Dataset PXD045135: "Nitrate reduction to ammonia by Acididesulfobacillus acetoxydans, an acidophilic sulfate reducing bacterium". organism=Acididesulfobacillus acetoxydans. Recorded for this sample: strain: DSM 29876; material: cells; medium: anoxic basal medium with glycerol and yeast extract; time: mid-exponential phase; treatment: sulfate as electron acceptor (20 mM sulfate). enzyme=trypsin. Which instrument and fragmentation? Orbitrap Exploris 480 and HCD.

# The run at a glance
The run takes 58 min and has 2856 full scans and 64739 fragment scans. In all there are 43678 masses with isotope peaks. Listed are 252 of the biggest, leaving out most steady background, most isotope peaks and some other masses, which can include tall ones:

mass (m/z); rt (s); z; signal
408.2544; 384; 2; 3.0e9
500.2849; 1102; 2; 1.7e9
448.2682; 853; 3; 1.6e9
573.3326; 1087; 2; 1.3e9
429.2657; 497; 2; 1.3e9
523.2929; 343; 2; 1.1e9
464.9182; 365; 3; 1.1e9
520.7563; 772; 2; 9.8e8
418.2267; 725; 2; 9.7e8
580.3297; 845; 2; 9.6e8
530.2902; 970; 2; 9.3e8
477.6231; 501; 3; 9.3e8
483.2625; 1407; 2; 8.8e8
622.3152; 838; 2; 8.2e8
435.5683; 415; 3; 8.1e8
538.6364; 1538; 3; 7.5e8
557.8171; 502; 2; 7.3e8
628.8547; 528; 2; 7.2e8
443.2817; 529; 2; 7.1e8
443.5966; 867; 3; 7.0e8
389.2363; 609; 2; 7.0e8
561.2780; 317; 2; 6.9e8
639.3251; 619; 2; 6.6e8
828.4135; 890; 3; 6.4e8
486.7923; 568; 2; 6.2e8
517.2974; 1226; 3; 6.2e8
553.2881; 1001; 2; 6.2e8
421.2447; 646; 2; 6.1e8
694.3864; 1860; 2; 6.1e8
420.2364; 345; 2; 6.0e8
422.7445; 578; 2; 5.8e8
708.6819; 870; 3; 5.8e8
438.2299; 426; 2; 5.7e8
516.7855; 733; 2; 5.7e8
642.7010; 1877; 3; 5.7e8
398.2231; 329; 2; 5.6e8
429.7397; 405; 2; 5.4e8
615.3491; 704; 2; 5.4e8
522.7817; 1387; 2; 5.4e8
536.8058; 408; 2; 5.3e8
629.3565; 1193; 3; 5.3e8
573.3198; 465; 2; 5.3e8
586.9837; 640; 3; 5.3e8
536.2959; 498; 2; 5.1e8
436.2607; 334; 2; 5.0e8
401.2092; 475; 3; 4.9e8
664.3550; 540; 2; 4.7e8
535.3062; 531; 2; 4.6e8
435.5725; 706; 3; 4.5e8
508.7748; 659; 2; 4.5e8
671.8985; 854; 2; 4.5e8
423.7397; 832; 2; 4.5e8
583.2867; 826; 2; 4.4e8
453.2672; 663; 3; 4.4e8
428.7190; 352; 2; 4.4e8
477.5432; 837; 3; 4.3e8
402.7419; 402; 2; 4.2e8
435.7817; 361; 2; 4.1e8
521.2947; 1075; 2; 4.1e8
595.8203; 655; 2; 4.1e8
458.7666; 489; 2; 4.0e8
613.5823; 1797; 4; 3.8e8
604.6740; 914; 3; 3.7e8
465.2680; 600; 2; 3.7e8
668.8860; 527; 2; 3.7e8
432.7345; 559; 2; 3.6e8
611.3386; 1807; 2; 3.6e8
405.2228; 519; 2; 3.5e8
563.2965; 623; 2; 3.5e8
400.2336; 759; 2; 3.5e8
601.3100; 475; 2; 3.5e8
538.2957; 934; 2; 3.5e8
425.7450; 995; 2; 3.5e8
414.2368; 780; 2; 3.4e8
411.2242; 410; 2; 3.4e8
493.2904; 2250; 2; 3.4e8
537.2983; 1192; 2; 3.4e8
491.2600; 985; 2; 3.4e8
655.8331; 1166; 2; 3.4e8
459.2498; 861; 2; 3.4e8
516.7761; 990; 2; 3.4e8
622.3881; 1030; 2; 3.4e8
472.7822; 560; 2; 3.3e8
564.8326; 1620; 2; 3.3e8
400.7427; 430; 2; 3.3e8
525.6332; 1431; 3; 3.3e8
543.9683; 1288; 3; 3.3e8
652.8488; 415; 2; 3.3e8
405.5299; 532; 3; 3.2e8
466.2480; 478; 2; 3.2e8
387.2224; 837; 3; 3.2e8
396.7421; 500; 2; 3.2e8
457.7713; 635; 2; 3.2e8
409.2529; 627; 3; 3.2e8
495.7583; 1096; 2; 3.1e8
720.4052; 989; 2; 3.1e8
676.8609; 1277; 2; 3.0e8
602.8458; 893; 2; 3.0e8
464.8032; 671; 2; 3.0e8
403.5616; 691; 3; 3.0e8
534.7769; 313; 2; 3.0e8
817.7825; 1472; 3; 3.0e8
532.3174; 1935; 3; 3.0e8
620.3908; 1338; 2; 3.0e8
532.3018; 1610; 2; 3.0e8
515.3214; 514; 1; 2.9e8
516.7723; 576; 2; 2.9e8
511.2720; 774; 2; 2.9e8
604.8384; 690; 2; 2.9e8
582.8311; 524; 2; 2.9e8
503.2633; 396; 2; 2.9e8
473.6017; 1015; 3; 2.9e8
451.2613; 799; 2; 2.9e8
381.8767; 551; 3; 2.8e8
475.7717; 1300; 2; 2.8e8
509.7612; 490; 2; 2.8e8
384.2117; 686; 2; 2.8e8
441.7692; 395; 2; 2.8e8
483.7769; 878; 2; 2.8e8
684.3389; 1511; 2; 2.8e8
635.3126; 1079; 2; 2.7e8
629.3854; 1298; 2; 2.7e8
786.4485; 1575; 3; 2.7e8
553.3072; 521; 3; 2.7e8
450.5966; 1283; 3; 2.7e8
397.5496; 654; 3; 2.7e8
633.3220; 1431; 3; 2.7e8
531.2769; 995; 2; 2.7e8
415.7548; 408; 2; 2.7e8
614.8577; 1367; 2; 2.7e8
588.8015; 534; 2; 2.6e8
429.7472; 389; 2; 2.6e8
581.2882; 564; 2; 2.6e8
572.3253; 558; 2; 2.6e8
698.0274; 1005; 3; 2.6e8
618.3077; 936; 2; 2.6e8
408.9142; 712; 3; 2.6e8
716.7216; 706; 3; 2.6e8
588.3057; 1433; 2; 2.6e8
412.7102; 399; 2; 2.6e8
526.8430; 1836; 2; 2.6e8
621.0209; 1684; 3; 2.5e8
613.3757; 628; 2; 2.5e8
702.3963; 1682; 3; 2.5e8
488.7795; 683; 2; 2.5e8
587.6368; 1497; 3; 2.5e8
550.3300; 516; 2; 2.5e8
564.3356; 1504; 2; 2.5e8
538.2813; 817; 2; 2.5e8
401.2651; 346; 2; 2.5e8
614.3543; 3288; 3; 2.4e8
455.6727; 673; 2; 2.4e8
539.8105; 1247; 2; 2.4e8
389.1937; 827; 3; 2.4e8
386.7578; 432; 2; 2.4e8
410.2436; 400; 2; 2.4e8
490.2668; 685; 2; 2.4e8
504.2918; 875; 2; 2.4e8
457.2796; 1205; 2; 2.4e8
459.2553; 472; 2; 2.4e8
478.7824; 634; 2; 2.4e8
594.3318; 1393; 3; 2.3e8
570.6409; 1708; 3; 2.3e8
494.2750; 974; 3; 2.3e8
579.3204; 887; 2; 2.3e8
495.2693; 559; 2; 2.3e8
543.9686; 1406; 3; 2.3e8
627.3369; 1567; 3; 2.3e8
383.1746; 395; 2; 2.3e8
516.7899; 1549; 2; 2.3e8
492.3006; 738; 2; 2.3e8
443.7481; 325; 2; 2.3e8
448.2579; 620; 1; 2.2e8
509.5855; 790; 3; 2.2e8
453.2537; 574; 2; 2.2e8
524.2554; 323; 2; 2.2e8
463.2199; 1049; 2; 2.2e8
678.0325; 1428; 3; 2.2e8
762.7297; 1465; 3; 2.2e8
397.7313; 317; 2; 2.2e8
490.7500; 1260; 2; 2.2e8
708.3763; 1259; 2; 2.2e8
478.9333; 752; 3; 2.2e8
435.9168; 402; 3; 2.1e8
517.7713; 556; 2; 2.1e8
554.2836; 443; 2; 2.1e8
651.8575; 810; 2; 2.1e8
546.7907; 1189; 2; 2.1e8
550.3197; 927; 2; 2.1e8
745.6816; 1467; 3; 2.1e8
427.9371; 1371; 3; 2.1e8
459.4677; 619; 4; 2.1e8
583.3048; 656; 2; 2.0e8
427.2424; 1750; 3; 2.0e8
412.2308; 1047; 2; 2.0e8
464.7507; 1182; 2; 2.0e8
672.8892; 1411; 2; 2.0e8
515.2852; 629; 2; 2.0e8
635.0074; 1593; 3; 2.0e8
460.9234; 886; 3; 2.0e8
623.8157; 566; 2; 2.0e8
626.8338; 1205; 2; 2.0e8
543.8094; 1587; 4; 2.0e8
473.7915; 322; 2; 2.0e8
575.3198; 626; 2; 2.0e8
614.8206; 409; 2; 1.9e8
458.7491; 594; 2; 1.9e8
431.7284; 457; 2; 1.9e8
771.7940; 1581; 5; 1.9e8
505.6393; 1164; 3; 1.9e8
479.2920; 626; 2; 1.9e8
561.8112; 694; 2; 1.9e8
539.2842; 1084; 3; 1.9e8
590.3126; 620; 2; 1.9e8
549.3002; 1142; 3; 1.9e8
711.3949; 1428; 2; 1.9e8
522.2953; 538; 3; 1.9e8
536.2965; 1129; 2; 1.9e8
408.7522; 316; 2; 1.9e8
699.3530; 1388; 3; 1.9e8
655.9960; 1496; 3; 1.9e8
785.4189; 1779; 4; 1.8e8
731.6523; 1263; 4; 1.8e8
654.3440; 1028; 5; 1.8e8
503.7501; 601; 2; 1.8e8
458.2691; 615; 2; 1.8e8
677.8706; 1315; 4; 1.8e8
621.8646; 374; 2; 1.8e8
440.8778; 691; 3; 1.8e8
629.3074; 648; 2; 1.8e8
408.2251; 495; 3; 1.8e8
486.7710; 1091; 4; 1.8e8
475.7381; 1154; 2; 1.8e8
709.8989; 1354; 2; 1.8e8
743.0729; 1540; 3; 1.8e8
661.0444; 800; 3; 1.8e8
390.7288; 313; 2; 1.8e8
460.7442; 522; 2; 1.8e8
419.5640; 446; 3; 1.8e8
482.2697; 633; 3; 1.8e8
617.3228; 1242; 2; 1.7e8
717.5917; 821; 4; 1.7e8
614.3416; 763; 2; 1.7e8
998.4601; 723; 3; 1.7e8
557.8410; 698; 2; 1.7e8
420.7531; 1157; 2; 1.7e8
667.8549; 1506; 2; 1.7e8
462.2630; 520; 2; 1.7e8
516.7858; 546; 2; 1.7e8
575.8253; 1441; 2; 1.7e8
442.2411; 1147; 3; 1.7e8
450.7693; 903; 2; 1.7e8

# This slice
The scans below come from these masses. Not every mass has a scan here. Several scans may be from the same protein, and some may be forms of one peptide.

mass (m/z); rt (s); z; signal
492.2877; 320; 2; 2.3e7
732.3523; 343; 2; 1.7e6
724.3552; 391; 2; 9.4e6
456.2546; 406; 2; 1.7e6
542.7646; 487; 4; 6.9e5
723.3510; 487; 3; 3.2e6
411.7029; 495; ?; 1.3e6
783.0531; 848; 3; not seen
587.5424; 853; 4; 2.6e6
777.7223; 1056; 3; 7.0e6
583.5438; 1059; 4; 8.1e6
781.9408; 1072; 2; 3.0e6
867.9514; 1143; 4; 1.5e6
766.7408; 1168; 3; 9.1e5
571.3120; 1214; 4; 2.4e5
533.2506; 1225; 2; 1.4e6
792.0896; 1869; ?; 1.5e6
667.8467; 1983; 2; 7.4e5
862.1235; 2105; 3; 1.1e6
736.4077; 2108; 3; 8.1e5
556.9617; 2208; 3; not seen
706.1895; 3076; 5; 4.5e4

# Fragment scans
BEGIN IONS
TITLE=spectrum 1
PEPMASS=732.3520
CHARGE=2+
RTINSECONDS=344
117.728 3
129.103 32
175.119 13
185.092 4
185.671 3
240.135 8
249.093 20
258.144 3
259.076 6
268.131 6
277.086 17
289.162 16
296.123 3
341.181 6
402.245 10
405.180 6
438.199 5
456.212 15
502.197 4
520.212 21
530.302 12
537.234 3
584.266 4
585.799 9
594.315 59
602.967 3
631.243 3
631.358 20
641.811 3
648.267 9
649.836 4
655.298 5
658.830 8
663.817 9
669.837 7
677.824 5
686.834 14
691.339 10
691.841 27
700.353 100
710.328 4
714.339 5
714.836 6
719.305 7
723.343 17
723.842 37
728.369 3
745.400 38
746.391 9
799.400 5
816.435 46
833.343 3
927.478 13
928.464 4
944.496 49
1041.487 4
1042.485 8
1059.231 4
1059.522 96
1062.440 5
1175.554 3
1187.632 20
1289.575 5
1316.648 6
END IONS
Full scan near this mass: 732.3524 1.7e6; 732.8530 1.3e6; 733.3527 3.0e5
Peaks accounted for: parent-CH4SO²⁺ = 700.353; y9 = 1059.522; y10²⁺ = 594.315; y8 = 944.496; y7 = 816.435; y6 = 745.400; parent-NH3²⁺ = 723.842; b4 = 520.212; a2 = 249.093; y5 = 631.358; y10 = 1187.632; parent-H2O²⁺ = 723.343; b2 = 277.086; y2 = 289.162; b4-CH4SO = 456.212; y1 = 175.119; y8-NH3 = 927.478; y4 = 530.302; y3 = 402.245; y10-NH3²⁺ = 585.799; b5 = 648.267; y9-NH3 = 1042.485; y11²⁺ = 658.830; internal-EK-H2O = 240.135; b6 = 719.305; b3 = 405.180; b3-CH4SO = 341.181; b2-H2O = 259.076; y11 = 1316.648; y7-NH3 = 799.400; b9 = 1062.440; b11 = 1289.575; y11-H2O²⁺ = 649.836; b4-H2O = 502.197; b5-CH4SO = 584.266; y9-H2O = 1041.487; y6-NH3 = 728.369; b10 = 1175.554; b5-NH3 = 631.243; b7 = 833.343; internal-EK = 258.144
Proposed sequence: M[Oxidation]EKDQANTQLNR
ID confidence: 0.99
Protein: Histidine biosynthesis bifunctional protein HisIE (hisI, A0A8S0WQ58)

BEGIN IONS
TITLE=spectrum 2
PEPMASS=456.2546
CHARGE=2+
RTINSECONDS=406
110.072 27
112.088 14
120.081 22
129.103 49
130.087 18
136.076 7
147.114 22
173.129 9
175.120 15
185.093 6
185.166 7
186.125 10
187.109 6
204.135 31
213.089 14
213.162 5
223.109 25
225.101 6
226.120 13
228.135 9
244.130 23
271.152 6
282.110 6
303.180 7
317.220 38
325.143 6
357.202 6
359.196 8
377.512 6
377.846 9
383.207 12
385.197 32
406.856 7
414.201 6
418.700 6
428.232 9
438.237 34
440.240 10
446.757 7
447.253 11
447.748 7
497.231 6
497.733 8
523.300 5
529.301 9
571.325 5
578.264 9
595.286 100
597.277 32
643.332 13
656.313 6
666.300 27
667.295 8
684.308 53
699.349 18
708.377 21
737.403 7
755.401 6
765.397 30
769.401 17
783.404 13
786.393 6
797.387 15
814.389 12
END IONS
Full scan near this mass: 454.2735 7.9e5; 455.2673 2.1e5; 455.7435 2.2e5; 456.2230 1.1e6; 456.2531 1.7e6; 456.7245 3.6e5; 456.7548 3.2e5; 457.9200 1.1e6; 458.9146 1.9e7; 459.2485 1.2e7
Peaks accounted for: b5 = 595.286; y1-H2O = 129.103; y3 = 317.220; y2 = 204.135; b7 = 765.397; y1 = 147.114; b6 = 708.377; y1-NH3 = 130.087; imm(R-NH3) = 112.088; b3 = 383.207; parent-H2O²⁺ = 447.253; y2-H2O = 186.125; y5 = 529.301; b5-NH3 = 578.264; a7 = 737.403; y7 = 755.401; y2-NH3 = 187.109
Proposed sequence: RPEPDLGK
ID confidence: 0.99
Protein: Histidine biosynthesis bifunctional protein HisIE (hisI, A0A8S0WQ58)

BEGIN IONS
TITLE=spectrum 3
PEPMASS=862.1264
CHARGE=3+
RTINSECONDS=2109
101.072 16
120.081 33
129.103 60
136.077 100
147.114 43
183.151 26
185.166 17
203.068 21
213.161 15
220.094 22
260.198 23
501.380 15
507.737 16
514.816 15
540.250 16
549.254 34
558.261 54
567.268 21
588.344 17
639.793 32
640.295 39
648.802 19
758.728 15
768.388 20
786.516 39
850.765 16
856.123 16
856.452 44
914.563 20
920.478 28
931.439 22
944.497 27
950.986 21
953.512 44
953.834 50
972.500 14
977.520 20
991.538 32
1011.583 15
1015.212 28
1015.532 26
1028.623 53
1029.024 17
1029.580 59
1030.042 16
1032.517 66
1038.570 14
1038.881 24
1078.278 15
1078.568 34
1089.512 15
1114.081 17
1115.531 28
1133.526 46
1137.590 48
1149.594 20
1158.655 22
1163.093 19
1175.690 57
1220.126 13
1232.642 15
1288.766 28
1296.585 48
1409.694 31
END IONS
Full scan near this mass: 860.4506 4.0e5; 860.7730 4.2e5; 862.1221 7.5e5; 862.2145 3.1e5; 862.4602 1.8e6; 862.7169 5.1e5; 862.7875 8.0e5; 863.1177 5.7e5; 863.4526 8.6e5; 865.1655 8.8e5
Peaks accounted for: imm(Y) = 136.077; y1-H2O = 129.103; y10 = 1175.690; b10-H2O²⁺ = 558.261; y9 = 1028.623; b11 = 1296.585; b10 = 1133.526; parent-NH3³⁺ = 856.452; y1 = 147.114; b5 = 640.295; y7 = 786.516; imm(F) = 120.081; b11-H2O²⁺ = 639.793; b12 = 1409.694; b10-H2O = 1115.531; y11 = 1288.766; y2 = 260.198; b8 = 931.439; y10-NH3 = 1158.655; b10²⁺ = 567.268; y8 = 914.563; b20²⁺ = 1163.093; b11²⁺ = 648.802; y18-NH3²⁺ = 1029.024; y10²⁺ = 588.344; b9-H2O²⁺ = 507.737; imm(Q) = 101.072; parent-H2O³⁺ = 856.123; y9-NH3 = 1011.583; y4 = 501.380; y9²⁺ = 514.816
Proposed sequence: EQRPEGAYTTYLFNQGLDKILK
ID confidence: 0.99
Protein: Histidine biosynthesis bifunctional protein HisIE (hisI, A0A8S0WQ58)

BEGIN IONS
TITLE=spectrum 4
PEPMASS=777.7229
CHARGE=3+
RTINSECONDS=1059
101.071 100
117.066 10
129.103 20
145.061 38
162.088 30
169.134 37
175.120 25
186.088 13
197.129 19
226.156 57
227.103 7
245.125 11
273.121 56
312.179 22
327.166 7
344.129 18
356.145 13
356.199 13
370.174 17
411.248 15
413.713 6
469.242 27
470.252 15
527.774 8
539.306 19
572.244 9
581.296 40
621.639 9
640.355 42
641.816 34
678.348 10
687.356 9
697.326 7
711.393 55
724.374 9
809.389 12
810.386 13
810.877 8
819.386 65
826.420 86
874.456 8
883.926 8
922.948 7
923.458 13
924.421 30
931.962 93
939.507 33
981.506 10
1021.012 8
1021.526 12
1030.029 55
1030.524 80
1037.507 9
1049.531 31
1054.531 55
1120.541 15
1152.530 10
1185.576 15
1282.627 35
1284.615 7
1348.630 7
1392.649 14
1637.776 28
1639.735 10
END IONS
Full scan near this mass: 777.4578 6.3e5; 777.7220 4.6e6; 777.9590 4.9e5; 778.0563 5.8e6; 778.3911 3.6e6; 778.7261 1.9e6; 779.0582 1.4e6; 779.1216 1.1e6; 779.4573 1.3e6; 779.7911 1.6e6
Peaks accounted for: imm(Q) = 101.071; y16²⁺ = 931.962; y7 = 826.420; y18²⁺+i = 1030.524; y14²⁺ = 819.386; internal-PK = 226.156; b3 = 273.121; y18²⁺ = 1030.029; y6 = 711.393; y9 = 1054.531; y5 = 640.355; internal-PKPEE = 581.296; b2 = 145.061; internal-PV-CO = 169.134; y11 = 1282.627; y11²⁺ = 641.816; y8 = 939.507; b10 = 1049.531; y14 = 1637.776; b5 = 469.242; y1 = 175.120; y2 = 312.179; internal-PV = 197.129; y4 = 539.306; internal-PMD = 344.129; b4 = 370.174; y10 = 1185.576; y3 = 411.248; y8²⁺ = 470.252; b13 = 1392.649; internal-GQ = 186.088; internal-PEE = 356.145; y14-H2O²⁺ = 810.386; y6²⁺ = 356.199; y7-NH3 = 809.389; a3 = 245.125; a2 = 117.066; internal-PKPEEP = 678.348; y9-NH3 = 1037.507; internal-PMDLD = 572.244; y18-H2O²⁺ = 1021.012; y9²⁺ = 527.774; y16-H2O²⁺ = 922.948; internal-PE = 227.103; y7²⁺ = 413.713
Proposed sequence: SGQPVPKPEEPMDLDATQVHR
ID confidence: 0.99
Protein: non-specific serine/threonine protein kinase (DEACI_0839, A0A8S0WHJ5)

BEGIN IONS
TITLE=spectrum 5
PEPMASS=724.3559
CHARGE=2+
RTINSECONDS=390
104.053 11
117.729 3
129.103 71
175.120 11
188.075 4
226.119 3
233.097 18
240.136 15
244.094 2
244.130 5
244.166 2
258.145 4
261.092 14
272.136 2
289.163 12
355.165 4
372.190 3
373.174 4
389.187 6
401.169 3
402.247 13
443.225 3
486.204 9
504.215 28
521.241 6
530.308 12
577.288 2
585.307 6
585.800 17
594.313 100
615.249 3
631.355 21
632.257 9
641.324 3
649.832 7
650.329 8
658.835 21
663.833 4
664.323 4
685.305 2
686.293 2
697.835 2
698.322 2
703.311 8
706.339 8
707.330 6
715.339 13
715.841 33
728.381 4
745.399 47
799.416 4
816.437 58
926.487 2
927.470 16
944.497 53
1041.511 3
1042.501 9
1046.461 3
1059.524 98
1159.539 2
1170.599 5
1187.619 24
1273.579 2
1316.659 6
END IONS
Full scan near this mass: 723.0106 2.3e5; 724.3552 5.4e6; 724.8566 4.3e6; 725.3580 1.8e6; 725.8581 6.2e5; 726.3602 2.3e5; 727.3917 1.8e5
Relative to scan 1, the neutral mass is about 15.99 Da lighter. Shared peaks include scan 1's y6, y7, y8, y9, y10, y10²⁺, y11 and y11²⁺. Moved by the same mass: that scan's b2 to 261.092, b3 to 389.187, b4 to 504.215, b6 to 703.311, b9 to 1046.461.
Peaks accounted for: y10²⁺ = 594.313; y9 = 1059.524; y7 = 816.437; y8 = 944.497; y6 = 745.399; parent-NH3²⁺ = 715.841; b4 = 504.215; y10 = 1187.619; y5 = 631.355; y11²⁺ = 658.835; a2 = 233.097; y10-NH3²⁺ = 585.800; y8-NH3 = 927.470; internal-EK-H2O = 240.136; b2 = 261.092; y3 = 402.247; y2 = 289.163; y4 = 530.308; y1 = 175.120; imm(M) = 104.053; y9-NH3 = 1042.501; b4-H2O = 486.204; y11-H2O²⁺+i = 650.329; b6 = 703.311; y11-H2O²⁺ = 649.832; b3 = 389.187; y10-H2O²⁺ = 585.307; y11 = 1316.659; internal-KD = 244.130; y10-NH3 = 1170.599; internal-EKD-H2O = 355.165; internal-EKD = 373.174; internal-EK = 258.145; y7-NH3 = 799.416; internal-KDQ = 372.190; internal-KDQA = 443.225; y9-H2O = 1041.511; b5-NH3 = 615.249; b9 = 1046.461; b6-H2O = 685.305; internal-DQ = 244.094; b10 = 1159.539; b11 = 1273.579; y2-NH3 = 272.136; y8-H2O = 926.487
Proposed sequence: MEKDQANTQLNR
ID confidence: 0.99
Protein: Histidine biosynthesis bifunctional protein HisIE (hisI, A0A8S0WQ58)

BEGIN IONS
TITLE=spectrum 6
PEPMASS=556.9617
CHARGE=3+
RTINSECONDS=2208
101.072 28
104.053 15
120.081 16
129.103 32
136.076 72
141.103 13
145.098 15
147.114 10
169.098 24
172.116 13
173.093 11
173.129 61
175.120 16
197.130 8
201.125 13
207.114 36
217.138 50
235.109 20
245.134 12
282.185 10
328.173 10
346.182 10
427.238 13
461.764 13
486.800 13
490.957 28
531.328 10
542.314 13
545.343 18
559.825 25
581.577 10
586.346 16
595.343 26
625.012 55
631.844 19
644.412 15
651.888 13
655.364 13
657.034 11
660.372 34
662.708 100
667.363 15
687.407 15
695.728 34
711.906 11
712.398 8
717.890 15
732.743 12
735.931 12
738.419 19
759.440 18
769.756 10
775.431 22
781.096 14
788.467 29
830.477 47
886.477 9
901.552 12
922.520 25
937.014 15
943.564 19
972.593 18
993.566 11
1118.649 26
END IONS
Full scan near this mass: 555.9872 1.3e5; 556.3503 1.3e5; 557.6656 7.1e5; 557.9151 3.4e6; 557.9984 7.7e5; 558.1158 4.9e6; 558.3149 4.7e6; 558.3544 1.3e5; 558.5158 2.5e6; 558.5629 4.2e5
Peaks accounted for: imm(Y) = 136.076; y7 = 830.477; a2 = 207.114; b2 = 235.109; y11²⁺ = 631.844; y8 = 943.564; y6 = 759.440; imm(F) = 120.081; y1 = 175.120; y13²⁺ = 717.890; y12²⁺ = 667.363; y5 = 644.412; y4 = 531.328
Proposed sequence: YATAGDFLADLEKVR
ID confidence: 0.99
Protein: non-specific serine/threonine protein kinase (DEACI_0839, A0A8S0WHJ5)
Likely co-fragmented peptide: MITVQQVITDRDTLAQALKDKIER, charge 5, m/z 557.91; its peaks: b2 = 245.134; b3 = 346.182; y4 = 545.343; y5 = 660.372; y6 = 788.467; y7 = 901.552; y8 = 972.593

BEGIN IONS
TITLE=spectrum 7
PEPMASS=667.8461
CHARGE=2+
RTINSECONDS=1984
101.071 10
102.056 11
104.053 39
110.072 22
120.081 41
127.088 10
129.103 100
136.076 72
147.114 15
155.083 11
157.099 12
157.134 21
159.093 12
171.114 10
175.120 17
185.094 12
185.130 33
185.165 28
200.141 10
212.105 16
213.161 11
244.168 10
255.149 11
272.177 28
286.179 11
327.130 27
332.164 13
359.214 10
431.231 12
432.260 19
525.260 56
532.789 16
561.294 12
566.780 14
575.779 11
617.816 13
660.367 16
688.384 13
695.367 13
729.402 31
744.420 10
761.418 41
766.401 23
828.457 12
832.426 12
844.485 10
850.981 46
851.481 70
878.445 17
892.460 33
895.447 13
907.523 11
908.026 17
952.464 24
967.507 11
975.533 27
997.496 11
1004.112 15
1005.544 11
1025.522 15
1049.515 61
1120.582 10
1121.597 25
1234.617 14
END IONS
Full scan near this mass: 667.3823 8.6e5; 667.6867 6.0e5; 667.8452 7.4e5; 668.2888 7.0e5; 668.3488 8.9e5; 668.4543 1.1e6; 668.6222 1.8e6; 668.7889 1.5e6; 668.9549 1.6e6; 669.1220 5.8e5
Peaks accounted for: y9 = 1049.515; y9²⁺ = 525.260; imm(F) = 120.081; imm(M) = 104.053; b2 = 185.130; y8 = 952.464; y6 = 766.401; a2 = 157.134; y1 = 175.120; y10-H2O²⁺ = 566.780; y5 = 695.367; y7 = 895.447; b3 = 286.179; y10²⁺ = 575.779; imm(E) = 102.056
Proposed sequence: ALTPGEAFELMR
ID confidence: 0.99
Protein: HD/PDEase domain protein (DEACI_0122, A0A8S0XA45)

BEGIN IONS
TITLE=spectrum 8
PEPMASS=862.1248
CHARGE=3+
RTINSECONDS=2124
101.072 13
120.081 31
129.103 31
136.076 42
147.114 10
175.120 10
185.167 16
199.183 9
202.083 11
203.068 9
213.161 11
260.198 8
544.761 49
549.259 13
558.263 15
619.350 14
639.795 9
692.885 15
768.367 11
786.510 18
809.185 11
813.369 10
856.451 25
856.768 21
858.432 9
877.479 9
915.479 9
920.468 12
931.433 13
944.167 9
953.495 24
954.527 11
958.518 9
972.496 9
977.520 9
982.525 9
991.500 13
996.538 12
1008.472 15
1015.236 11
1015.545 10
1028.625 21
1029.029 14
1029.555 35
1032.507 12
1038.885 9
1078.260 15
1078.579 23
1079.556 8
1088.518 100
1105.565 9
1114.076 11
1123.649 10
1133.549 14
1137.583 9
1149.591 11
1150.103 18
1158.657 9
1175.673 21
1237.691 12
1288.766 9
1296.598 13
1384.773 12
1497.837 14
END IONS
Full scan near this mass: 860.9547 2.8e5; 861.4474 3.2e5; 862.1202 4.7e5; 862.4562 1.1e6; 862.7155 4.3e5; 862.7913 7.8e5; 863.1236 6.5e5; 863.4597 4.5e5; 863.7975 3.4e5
Same precursor as scan 3 and at about the same time. Shared peaks include scan 3's b10, b11, y1, y2, y7, y9, y10 and y11.
Peaks accounted for: imm(Y) = 136.076; imm(F) = 120.081; y1-H2O = 129.103; parent-NH3³⁺ = 856.451; y10 = 1175.673; y9 = 1028.625; y7 = 786.510; b10-H2O²⁺ = 558.263; b10 = 1133.549; y18-NH3²⁺ = 1029.029; b11 = 1296.598; b8 = 931.433; imm(Q) = 101.072; b7 = 768.367; y1 = 147.114; y10-NH3 = 1158.657; y11 = 1288.766; b11-H2O²⁺ = 639.795; y2 = 260.198
Proposed sequence: EQRPEGAYTTYLFNQGLDKILK
ID confidence: 0.90
Protein: Histidine biosynthesis bifunctional protein HisIE (hisI, A0A8S0WQ58)
Likely co-fragmented peptide: ILQELREAGLNFIPGGGAENFSPR, charge 3, m/z 862.46; its peaks: y1 = 175.120; y11 = 1088.518; b10 = 1123.649; b11 = 1237.691; b12 = 1384.773

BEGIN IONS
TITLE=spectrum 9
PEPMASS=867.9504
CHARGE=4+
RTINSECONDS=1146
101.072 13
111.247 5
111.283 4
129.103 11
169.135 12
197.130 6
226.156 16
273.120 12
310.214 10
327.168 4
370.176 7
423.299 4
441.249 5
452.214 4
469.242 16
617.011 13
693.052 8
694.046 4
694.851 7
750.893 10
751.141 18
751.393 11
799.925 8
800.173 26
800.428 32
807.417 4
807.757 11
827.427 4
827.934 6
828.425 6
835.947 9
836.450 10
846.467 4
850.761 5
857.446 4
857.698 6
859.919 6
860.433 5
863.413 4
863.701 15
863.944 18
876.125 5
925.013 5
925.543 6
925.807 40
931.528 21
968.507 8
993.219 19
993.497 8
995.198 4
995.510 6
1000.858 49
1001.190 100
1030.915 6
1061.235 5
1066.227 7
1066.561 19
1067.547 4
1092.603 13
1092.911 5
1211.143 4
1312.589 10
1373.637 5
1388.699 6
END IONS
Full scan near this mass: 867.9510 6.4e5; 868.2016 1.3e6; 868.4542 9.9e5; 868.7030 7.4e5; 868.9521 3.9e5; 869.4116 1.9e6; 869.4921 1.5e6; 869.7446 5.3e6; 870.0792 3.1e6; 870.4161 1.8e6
Relative to scan 4, this peptide measures about 1137.63 Da heavier. Recurring here: scan 4's b3, b4 and b5. Moved by the same mass, divided by the ion's charge: that scan's y6²⁺ to 925.013 (y17²⁺ here).
Peaks accounted for: y27³⁺+i = 1001.190; y27³⁺ = 1000.858; y25³⁺ = 925.807; y29⁴⁺+2i = 800.428; y29⁴⁺+i = 800.173; y29³⁺+i = 1066.561; parent-NH3⁴⁺+i = 863.944; b5 = 469.242; parent-NH3⁴⁺ = 863.701; y17³⁺ = 617.011; imm(Q) = 101.072; b3 = 273.120; y22³⁺+i = 807.757; y29⁴⁺ = 799.925; y26³⁺ = 968.507; y19³⁺ = 693.052; y29³⁺ = 1066.227; b4 = 370.176; a5 = 441.249; y17²⁺ = 925.013; y22³⁺ = 807.417; y8-NH3 = 827.427; b5-NH3 = 452.214
Proposed sequence: SGQPVPKPEEPMDLDATQVHRGVRPLTETAGR
ID confidence: 0.70
Alternative assignments: something else (prob. 0.30)
Protein: non-specific serine/threonine protein kinase (DEACI_0839, A0A8S0WHJ5), if the peptide is right

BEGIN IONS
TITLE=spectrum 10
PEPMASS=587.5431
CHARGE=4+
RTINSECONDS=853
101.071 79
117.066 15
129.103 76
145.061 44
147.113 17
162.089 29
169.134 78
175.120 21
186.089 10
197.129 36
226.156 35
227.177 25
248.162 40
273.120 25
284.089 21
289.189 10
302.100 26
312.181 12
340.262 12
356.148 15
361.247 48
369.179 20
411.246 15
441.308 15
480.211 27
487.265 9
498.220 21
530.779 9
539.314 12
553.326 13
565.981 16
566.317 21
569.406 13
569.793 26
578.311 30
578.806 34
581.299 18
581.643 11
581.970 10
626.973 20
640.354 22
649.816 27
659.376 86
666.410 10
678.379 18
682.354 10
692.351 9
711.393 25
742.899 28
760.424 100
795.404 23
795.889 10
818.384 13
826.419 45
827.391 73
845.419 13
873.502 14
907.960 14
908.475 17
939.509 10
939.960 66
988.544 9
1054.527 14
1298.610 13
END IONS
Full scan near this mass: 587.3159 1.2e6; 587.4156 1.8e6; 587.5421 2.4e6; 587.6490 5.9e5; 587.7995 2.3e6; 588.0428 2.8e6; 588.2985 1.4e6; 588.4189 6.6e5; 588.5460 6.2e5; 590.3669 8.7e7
Compared with scan 4, this peptide measures about 16.00 Da heavier. The peaks in common include scan 4's y2, y3, y4, y5, y6, y7, y8 and y9. Shifted by that mass, divided by the ion's charge: that scan's y11 to 1298.610, y11²⁺ to 649.816, y14²⁺ to 827.391, y16²⁺ to 939.960.
Peaks accounted for: imm(Q) = 101.071; y14²⁺ = 827.391; y16²⁺ = 939.960; y7 = 826.419; b2 = 145.061; y11²⁺ = 649.816; b3 = 273.120; y6 = 711.393; y5 = 640.354; y1 = 175.120; y16³⁺ = 626.973; internal-PKPEE = 581.299; a2 = 117.066; y3 = 411.246; internal-PEE = 356.148; y9 = 1054.527; y16-CH4SO²⁺ = 907.960; y11 = 1298.610; y14-H2O²⁺ = 818.384; y2 = 312.181; y4 = 539.314; y8 = 939.509; y18³⁺ = 692.351
Proposed sequence: SGQPVPKPEEPM[Oxidation]DLDATQVHR
ID confidence: 0.99
Protein: non-specific serine/threonine protein kinase (DEACI_0839, A0A8S0WHJ5)

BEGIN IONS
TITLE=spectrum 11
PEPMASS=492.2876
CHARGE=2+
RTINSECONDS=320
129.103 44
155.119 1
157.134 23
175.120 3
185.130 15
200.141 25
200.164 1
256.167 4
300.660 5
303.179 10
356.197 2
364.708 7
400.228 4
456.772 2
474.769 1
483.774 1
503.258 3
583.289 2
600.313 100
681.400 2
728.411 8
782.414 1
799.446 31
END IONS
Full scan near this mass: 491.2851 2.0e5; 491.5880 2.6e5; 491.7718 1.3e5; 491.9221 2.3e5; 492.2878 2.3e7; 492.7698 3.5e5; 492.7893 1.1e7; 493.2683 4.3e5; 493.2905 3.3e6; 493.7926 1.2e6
Peaks accounted for: y5 = 600.313; y7 = 799.446; internal-AK = 200.141; a2 = 157.134; b2 = 185.130; y2 = 303.179; y6 = 728.411; y6²⁺ = 364.708; y5²⁺ = 300.660; y7²⁺ = 400.228; b3 = 256.167; y1 = 175.120; y4 = 503.258; y5-NH3 = 583.289; b7 = 681.400; y8²⁺ = 456.772; y6-NH3²⁺ = 356.197; parent-NH3²⁺ = 483.774; y7-NH3 = 782.414
Proposed sequence: AIAKPAEQR
ID confidence: 0.99
Protein: non-specific serine/threonine protein kinase (DEACI_0839, A0A8S0WHJ5)

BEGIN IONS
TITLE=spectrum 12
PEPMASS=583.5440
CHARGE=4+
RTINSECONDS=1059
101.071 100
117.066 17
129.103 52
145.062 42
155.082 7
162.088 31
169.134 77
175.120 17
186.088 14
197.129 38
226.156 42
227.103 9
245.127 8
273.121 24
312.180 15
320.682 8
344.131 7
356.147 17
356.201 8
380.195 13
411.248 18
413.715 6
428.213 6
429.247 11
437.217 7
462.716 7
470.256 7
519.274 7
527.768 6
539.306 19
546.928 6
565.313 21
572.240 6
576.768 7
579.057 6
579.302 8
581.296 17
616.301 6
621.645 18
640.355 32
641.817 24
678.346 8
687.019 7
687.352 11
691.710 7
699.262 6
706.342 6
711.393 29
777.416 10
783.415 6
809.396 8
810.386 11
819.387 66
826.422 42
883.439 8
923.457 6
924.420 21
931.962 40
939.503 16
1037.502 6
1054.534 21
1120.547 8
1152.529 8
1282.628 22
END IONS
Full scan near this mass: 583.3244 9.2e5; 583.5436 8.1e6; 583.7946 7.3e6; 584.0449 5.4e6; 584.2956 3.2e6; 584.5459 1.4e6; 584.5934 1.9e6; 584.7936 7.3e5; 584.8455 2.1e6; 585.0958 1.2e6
Same neutral mass as scan 4, at another charge and at about the same time. The peaks in common include scan 4's y8, y8²⁺, y9, y9²⁺, y11, y11²⁺, y14²⁺ and y16²⁺.
Peaks accounted for: imm(Q) = 101.071; internal-PV-CO = 169.134; y14²⁺ = 819.387; internal-PK = 226.156; y7 = 826.422; b2 = 145.062; y16²⁺ = 931.962; internal-PV = 197.129; y5 = 640.355; y6 = 711.393; b3 = 273.121; y11²⁺ = 641.817; y11 = 1282.628; y9 = 1054.534; y4 = 539.306; y16³⁺ = 621.645; y3 = 411.248; y1 = 175.120; internal-PEE = 356.147; internal-PKPEE = 581.296; a2 = 117.066; y8 = 939.503; y2 = 312.180; internal-GQ = 186.088; y14-H2O²⁺ = 810.386; y18³⁺+i = 687.352; internal-PE = 227.103; y7-NH3 = 809.396; y6²⁺ = 356.201; internal-PKPEEP = 678.346; a3 = 245.127; y5²⁺ = 320.682; y15²⁺ = 883.439; y18³⁺ = 687.019; y8²⁺ = 470.256; internal-PMD = 344.131; y12²⁺ = 706.342; y9²⁺ = 527.768; y11³⁺ = 428.213; internal-PMDLD = 572.240; y16-NH3²⁺ = 923.457; y9-NH3 = 1037.502; y7²⁺ = 413.715
Proposed sequence: SGQPVPKPEEPMDLDATQVHR
ID confidence: 0.99
Protein: non-specific serine/threonine protein kinase (DEACI_0839, A0A8S0WHJ5)

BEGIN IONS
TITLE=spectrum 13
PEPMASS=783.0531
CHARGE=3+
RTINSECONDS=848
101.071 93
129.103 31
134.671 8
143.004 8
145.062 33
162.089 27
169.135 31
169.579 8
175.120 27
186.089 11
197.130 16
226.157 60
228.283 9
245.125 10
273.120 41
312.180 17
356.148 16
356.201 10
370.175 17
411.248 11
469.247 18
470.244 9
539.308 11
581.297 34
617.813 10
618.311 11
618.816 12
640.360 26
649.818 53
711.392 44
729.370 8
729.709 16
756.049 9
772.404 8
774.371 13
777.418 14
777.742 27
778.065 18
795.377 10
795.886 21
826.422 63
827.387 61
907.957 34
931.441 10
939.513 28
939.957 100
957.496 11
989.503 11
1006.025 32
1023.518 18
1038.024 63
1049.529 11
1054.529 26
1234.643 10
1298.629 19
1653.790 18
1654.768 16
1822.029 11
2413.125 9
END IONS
Same neutral mass as scan 10, at another charge and at about the same time. The peaks in common include that scan's y6, y7, y8, y9, y11, y11²⁺, y14²⁺ and y16²⁺.
Peaks accounted for: y16²⁺ = 939.957; imm(Q) = 101.071; y18²⁺ = 1038.024; y7 = 826.422; y14²⁺ = 827.387; internal-PK = 226.157; y11²⁺ = 649.818; y6 = 711.392; b3 = 273.120; y16-CH4SO²⁺ = 907.957; internal-PKPEE = 581.297; b2 = 145.062; y18-CH4SO²⁺ = 1006.025; internal-PV-CO = 169.135; y8 = 939.513; y1 = 175.120; y9 = 1054.529; y5 = 640.360; y11 = 1298.629; b5 = 469.247; y14 = 1653.790; y2 = 312.180; b4 = 370.175; internal-PEE = 356.148; internal-PV = 197.130; y11-CH4SO²⁺+2i = 618.816; y11-CH4SO²⁺+i = 618.311; y4 = 539.308; y3 = 411.248; b10 = 1049.529; y17-CH4SO²⁺ = 957.496; y17²⁺ = 989.503; internal-GQ = 186.089; a3 = 245.125; y11-CH4SO²⁺ = 617.813; y16-NH3²⁺ = 931.441; y6²⁺ = 356.201
Proposed sequence: SGQPVPKPEEPM[Oxidation]DLDATQVHR
ID confidence: 0.99
Protein: non-specific serine/threonine protein kinase (DEACI_0839, A0A8S0WHJ5)

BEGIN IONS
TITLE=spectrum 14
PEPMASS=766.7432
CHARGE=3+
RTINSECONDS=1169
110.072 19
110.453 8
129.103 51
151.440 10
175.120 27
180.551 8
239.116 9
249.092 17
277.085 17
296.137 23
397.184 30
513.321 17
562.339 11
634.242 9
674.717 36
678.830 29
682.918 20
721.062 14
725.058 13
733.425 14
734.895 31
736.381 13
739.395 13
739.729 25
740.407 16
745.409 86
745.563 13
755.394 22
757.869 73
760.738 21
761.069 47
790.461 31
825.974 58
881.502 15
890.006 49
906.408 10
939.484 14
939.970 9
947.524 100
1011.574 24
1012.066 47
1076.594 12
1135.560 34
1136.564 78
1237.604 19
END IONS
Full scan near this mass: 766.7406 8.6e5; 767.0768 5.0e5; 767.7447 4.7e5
Compared with scan 1, the neutral mass is about 834.52 Da heavier. The peaks in common include that scan's b2 and y1. Moved by the same mass, divided by the ion's charge: that scan's y10²⁺ to 1011.574 (y18²⁺ here).
Peaks accounted for: y17²⁺ = 947.524; parent-CH4SO³⁺ = 745.409; y15²⁺ = 825.974; y16²⁺ = 890.006; parent-NH3³⁺ = 761.069; y18³⁺ = 674.717; y14²⁺ = 790.461; y1 = 175.120; y18²⁺ = 1011.574; parent-H2O³⁺ = 760.738; y12²⁺ = 682.918; a2 = 249.092; y5 = 513.321; b2 = 277.085; y16-NH3²⁺ = 881.502; y13²⁺ = 733.425; y10²⁺ = 562.339
Proposed sequence: M[Oxidation]EKDQANTQLNRLQVPAGIR
ID confidence: 0.99
Protein: Histidine biosynthesis bifunctional protein HisIE (hisI, A0A8S0WQ58)

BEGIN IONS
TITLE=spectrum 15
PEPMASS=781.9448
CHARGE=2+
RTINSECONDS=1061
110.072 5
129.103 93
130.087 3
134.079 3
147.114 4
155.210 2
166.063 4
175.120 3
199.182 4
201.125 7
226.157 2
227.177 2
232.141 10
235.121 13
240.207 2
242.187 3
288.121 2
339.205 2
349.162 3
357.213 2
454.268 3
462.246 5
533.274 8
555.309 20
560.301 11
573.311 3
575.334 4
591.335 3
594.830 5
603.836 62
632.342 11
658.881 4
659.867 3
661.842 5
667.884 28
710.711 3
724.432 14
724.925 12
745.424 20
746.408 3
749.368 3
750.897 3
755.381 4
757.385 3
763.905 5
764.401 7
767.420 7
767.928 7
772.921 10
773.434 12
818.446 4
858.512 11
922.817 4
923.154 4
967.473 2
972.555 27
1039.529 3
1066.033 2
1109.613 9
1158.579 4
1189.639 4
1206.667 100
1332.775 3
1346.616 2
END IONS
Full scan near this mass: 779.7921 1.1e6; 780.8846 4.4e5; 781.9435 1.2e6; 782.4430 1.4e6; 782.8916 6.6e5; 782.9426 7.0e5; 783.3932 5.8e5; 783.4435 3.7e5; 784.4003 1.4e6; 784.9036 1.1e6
Peaks accounted for: y11 = 1206.667; y11²⁺ = 603.836; y12²⁺ = 667.884; y9 = 972.555; y10²⁺ = 555.309; y7 = 745.424; y13²⁺ = 724.432; internal-PH = 235.121; parent-NH3²⁺ = 773.434; y6 = 632.342; y8 = 858.512; y2 = 232.141; y10 = 1109.613; y5 = 533.274; a2 = 201.125; imm(H) = 110.072; y11-H2O²⁺ = 594.830; internal-PHNI = 462.246; b7 = 818.446; internal-IL-CO = 199.182; y12-H2O²⁺ = 658.881; y11-NH3 = 1189.639; internal-PHNIL = 575.334; internal-PHN = 349.162; internal-IK = 242.187; y1 = 175.120; b4 = 454.268; b5-H2O = 573.311; b5 = 591.335; internal-KP = 226.157; b3-H2O = 339.205; b3 = 357.213; internal-IL = 227.177
Proposed sequence: DIKPHNILVTAEGR
ID confidence: 0.99
Protein: non-specific serine/threonine protein kinase (DEACI_0839, A0A8S0WHJ5)

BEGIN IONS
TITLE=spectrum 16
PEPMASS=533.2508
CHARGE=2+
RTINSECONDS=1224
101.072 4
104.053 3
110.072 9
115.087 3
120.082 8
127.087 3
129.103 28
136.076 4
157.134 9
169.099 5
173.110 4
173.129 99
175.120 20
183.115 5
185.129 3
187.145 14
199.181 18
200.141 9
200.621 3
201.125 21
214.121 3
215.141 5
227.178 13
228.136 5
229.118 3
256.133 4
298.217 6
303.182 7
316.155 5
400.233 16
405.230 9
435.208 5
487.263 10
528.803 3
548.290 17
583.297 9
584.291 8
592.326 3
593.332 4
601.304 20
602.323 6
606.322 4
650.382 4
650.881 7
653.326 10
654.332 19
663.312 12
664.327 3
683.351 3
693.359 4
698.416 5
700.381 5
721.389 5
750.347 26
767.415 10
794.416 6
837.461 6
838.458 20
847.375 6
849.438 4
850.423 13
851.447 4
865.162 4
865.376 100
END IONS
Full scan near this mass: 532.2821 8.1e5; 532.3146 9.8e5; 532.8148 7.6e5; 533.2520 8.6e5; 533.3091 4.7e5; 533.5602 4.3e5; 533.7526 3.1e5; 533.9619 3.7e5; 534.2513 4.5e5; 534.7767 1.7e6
Peaks accounted for: y7 = 865.376; a2 = 173.129; y6 = 750.347; b2 = 201.125; y1 = 175.120; y4 = 548.290; y5 = 663.312; y7-H2O = 847.375; b3 = 316.155; b2-H2O = 183.115; y3 = 435.208; internal-LD = 229.118; imm(M) = 104.053
Proposed sequence: SLDSDLMER
ID confidence: 0.99
Protein: HD/PDEase domain protein (DEACI_0122, A0A8S0XA45)

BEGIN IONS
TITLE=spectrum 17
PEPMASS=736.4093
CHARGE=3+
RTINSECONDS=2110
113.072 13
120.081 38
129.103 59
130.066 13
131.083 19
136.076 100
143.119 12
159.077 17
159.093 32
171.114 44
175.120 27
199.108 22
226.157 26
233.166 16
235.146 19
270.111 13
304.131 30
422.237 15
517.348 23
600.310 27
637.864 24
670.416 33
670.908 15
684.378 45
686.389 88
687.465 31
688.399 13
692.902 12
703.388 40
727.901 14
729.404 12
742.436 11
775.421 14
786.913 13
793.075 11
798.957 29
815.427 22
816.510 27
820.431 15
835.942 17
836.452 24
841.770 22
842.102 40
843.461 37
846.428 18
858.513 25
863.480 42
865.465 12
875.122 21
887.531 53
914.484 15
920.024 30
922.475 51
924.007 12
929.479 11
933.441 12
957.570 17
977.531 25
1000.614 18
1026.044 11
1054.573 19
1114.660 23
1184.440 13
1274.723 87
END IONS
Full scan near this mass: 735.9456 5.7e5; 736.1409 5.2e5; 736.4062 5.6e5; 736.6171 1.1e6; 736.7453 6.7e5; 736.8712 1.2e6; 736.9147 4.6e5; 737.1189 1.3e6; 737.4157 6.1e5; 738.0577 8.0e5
Peaks accounted for: a2 = 129.103; y18³⁺ = 684.378; y15²⁺ = 863.480; y19³⁺ = 703.388; y16²⁺ = 920.024; y14²⁺ = 798.957; y5 = 600.310; y1 = 175.120; a3 = 226.157; y17²⁺ = 977.531; y19²⁺ = 1054.573; y18²⁺ = 1026.044
Proposed sequence: VGPDLENVIMRAIAKPAEQR
ID confidence: 0.90
Protein: non-specific serine/threonine protein kinase (DEACI_0839, A0A8S0WHJ5)
Likely co-fragmented peptide: GTYVM[Oxidation]MFDHYEDVPKNIAEGIITKR, charge 4, m/z 736.62; its peaks: b2 = 159.077; y4 = 517.348; y8 = 887.531; y9 = 1000.614; y10 = 1114.660

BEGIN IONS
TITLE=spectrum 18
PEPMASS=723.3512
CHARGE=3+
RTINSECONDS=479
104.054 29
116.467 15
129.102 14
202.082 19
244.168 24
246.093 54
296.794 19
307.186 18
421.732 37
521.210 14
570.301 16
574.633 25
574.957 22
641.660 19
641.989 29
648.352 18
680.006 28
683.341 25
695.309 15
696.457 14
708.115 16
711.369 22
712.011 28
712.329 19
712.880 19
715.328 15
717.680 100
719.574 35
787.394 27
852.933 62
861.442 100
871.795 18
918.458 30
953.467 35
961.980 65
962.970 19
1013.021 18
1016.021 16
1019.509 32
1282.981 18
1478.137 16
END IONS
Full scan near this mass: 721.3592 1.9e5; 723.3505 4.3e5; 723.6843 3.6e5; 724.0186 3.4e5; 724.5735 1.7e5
Peaks accounted for: parent-NH3³⁺ = 717.680; y16²⁺ = 861.442; y18²⁺ = 961.980; y16-NH3²⁺ = 852.933; b2 = 246.093; y8²⁺ = 421.732; y18-NH3²⁺ = 953.467; y17²⁺ = 918.458; imm(M) = 104.054; y18³⁺+i = 641.989; y13²⁺ = 712.880; y18³⁺ = 641.660; internal-NS = 202.082; y12²⁺ = 648.352; y5²⁺ = 307.186; y11²⁺ = 570.301
Proposed sequence: MNSNPAEERPAESAAPGRQR
ID confidence: 0.90
Protein: non-specific serine/threonine protein kinase (DEACI_0839, A0A8S0WHJ5)

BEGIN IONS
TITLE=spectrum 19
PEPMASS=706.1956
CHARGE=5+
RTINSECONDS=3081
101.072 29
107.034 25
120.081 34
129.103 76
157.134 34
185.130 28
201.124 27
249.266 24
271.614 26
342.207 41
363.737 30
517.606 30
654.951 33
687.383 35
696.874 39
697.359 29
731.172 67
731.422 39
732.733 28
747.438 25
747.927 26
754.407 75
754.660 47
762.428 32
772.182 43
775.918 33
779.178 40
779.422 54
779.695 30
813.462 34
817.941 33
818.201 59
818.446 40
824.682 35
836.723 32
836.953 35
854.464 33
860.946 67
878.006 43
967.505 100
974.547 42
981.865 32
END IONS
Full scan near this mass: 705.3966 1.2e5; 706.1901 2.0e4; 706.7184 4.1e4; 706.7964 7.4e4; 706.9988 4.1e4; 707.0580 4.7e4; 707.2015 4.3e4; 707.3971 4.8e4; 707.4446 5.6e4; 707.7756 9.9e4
Peaks accounted for: no assignments
Proposed sequence: unassigned

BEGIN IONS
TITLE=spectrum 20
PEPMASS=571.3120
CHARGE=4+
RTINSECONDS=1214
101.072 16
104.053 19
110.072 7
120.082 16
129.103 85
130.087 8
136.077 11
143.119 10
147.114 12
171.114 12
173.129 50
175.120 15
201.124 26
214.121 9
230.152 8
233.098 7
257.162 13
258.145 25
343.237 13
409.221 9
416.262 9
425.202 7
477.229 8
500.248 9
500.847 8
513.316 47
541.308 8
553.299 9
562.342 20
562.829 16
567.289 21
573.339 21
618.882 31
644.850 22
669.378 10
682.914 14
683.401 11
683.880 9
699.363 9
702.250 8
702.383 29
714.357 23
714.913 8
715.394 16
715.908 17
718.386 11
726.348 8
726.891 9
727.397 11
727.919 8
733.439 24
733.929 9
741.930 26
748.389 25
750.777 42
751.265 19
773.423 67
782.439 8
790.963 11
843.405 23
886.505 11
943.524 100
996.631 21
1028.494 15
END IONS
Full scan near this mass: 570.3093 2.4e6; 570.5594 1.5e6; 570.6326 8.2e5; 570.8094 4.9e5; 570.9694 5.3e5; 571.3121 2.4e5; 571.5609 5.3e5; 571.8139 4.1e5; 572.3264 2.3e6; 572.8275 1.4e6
Against scan 14, the neutral mass is about 15.99 Da lighter. Shared peaks include scan 14's y1, y5, y10²⁺, y12²⁺ and y13²⁺.
Peaks accounted for: y5 = 513.316; y11²⁺ = 618.882; y13²⁺ = 733.439; y10²⁺ = 562.342; imm(M) = 104.053; imm(Q) = 101.072; y1 = 175.120; y12²⁺ = 682.914; y5²⁺ = 257.162; y4 = 416.262; a2 = 233.098
Proposed sequence: MEKDQANTQLNRLQVPAGIR
ID confidence: 0.90
Protein: Histidine biosynthesis bifunctional protein HisIE (hisI, A0A8S0WQ58)
Likely co-fragmented peptide: LGQEFSAYAR, charge 2, m/z 571.29; its peaks: b2 = 171.114; y3 = 409.221; y5 = 567.289; y6 = 714.357; y7 = 843.405

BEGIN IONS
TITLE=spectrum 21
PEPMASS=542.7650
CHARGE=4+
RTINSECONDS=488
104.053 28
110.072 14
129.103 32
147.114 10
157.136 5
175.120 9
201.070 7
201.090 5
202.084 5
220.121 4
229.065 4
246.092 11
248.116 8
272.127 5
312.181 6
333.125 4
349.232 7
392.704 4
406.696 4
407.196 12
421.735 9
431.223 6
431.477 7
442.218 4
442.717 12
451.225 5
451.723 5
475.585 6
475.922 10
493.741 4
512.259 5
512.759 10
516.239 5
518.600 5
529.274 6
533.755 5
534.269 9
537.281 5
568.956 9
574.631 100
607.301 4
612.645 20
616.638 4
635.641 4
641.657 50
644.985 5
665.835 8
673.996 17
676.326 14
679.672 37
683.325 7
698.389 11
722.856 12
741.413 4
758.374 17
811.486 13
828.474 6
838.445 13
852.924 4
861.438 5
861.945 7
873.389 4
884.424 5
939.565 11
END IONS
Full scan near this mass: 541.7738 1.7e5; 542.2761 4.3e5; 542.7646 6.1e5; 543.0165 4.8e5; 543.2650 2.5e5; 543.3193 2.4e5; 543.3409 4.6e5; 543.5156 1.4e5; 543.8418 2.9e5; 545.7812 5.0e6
Same neutral mass as scan 18, at another charge and at about the same time. Shared peaks include scan 18's b2, y8²⁺, y16²⁺ and y18³⁺.
Peaks accounted for: y16³⁺ = 574.631; y18³⁺ = 641.657; y19³⁺ = 679.672; imm(M) = 104.053; y17³⁺ = 612.645; b2 = 246.092; y13³⁺+i = 475.922; y1 = 175.120; y8²⁺ = 421.735; y16²⁺+i = 861.945; y13³⁺ = 475.585; y16²⁺ = 861.438; internal-NS = 202.084; y14³⁺ = 518.600; internal-AE = 201.090; y16-NH3²⁺ = 852.924; b2-NH3 = 229.065; b3 = 333.125
Proposed sequence: MNSNPAEERPAESAAPGRQR
ID confidence: 0.90
Protein: non-specific serine/threonine protein kinase (DEACI_0839, A0A8S0WHJ5)

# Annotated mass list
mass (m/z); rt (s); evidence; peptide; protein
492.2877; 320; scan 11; AIAKPAEQR; non-specific serine/threonine protein kinase (A0A8S0WHJ5)
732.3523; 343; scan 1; M[Oxidation]EKDQANTQLNR; hisI
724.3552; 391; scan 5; MEKDQANTQLNR; hisI
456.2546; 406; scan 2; RPEPDLGK; hisI
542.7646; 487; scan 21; MNSNPAEERPAESAAPGRQR; non-specific serine/threonine protein kinase (A0A8S0WHJ5)
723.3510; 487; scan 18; MNSNPAEERPAESAAPGRQR; non-specific serine/threonine protein kinase (A0A8S0WHJ5)
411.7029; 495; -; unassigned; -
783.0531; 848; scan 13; SGQPVPKPEEPM[Oxidation]DLDATQVHR; non-specific serine/threonine protein kinase (A0A8S0WHJ5)
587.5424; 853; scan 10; SGQPVPKPEEPM[Oxidation]DLDATQVHR; non-specific serine/threonine protein kinase (A0A8S0WHJ5)
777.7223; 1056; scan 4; SGQPVPKPEEPMDLDATQVHR; non-specific serine/threonine protein kinase (A0A8S0WHJ5)
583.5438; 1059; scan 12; SGQPVPKPEEPMDLDATQVHR; non-specific serine/threonine protein kinase (A0A8S0WHJ5)
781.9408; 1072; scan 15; DIKPHNILVTAEGR; non-specific serine/threonine protein kinase (A0A8S0WHJ5)
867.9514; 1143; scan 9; SGQPVPKPEEPMDLDATQVHRGVRPLTETAGR (uncertain); non-specific serine/threonine protein kinase (A0A8S0WHJ5), if the peptide is right
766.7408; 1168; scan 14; M[Oxidation]EKDQANTQLNRLQVPAGIR; hisI
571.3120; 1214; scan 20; MEKDQANTQLNRLQVPAGIR; hisI
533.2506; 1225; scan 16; SLDSDLMER; HD/PDEase domain protein (A0A8S0XA45)
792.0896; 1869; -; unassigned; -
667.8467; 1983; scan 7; ALTPGEAFELMR; HD/PDEase domain protein (A0A8S0XA45)
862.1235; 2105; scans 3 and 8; EQRPEGAYTTYLFNQGLDKILK; hisI
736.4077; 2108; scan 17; VGPDLENVIMRAIAKPAEQR; non-specific serine/threonine protein kinase (A0A8S0WHJ5)
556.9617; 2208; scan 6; YATAGDFLADLEKVR; non-specific serine/threonine protein kinase (A0A8S0WHJ5)
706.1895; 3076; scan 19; unassigned; -

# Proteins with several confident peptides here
- Scans 1, 2, 3, 5, 8, 14 and 20: 4 peptides of Histidine biosynthesis bifunctional protein HisIE (hisI, A0A8S0WQ58). These scans cover residues 1-20, 131-138 and 152-173 of its 228 residues.
- Scans 4, 6, 10, 11, 12, 13, 15, 17, 18 and 21: 6 peptides of non-specific serine/threonine protein kinase (DEACI_0839, A0A8S0WHJ5). These scans cover residues 132-145, 235-290 and 302-321 of its 565 residues. Scan 9 may belong here too.
- Scans 7 and 16: 2 peptides of HD/PDEase domain protein (DEACI_0122, A0A8S0XA45). These scans cover residues 388-399 and 405-413 of its 419 residues.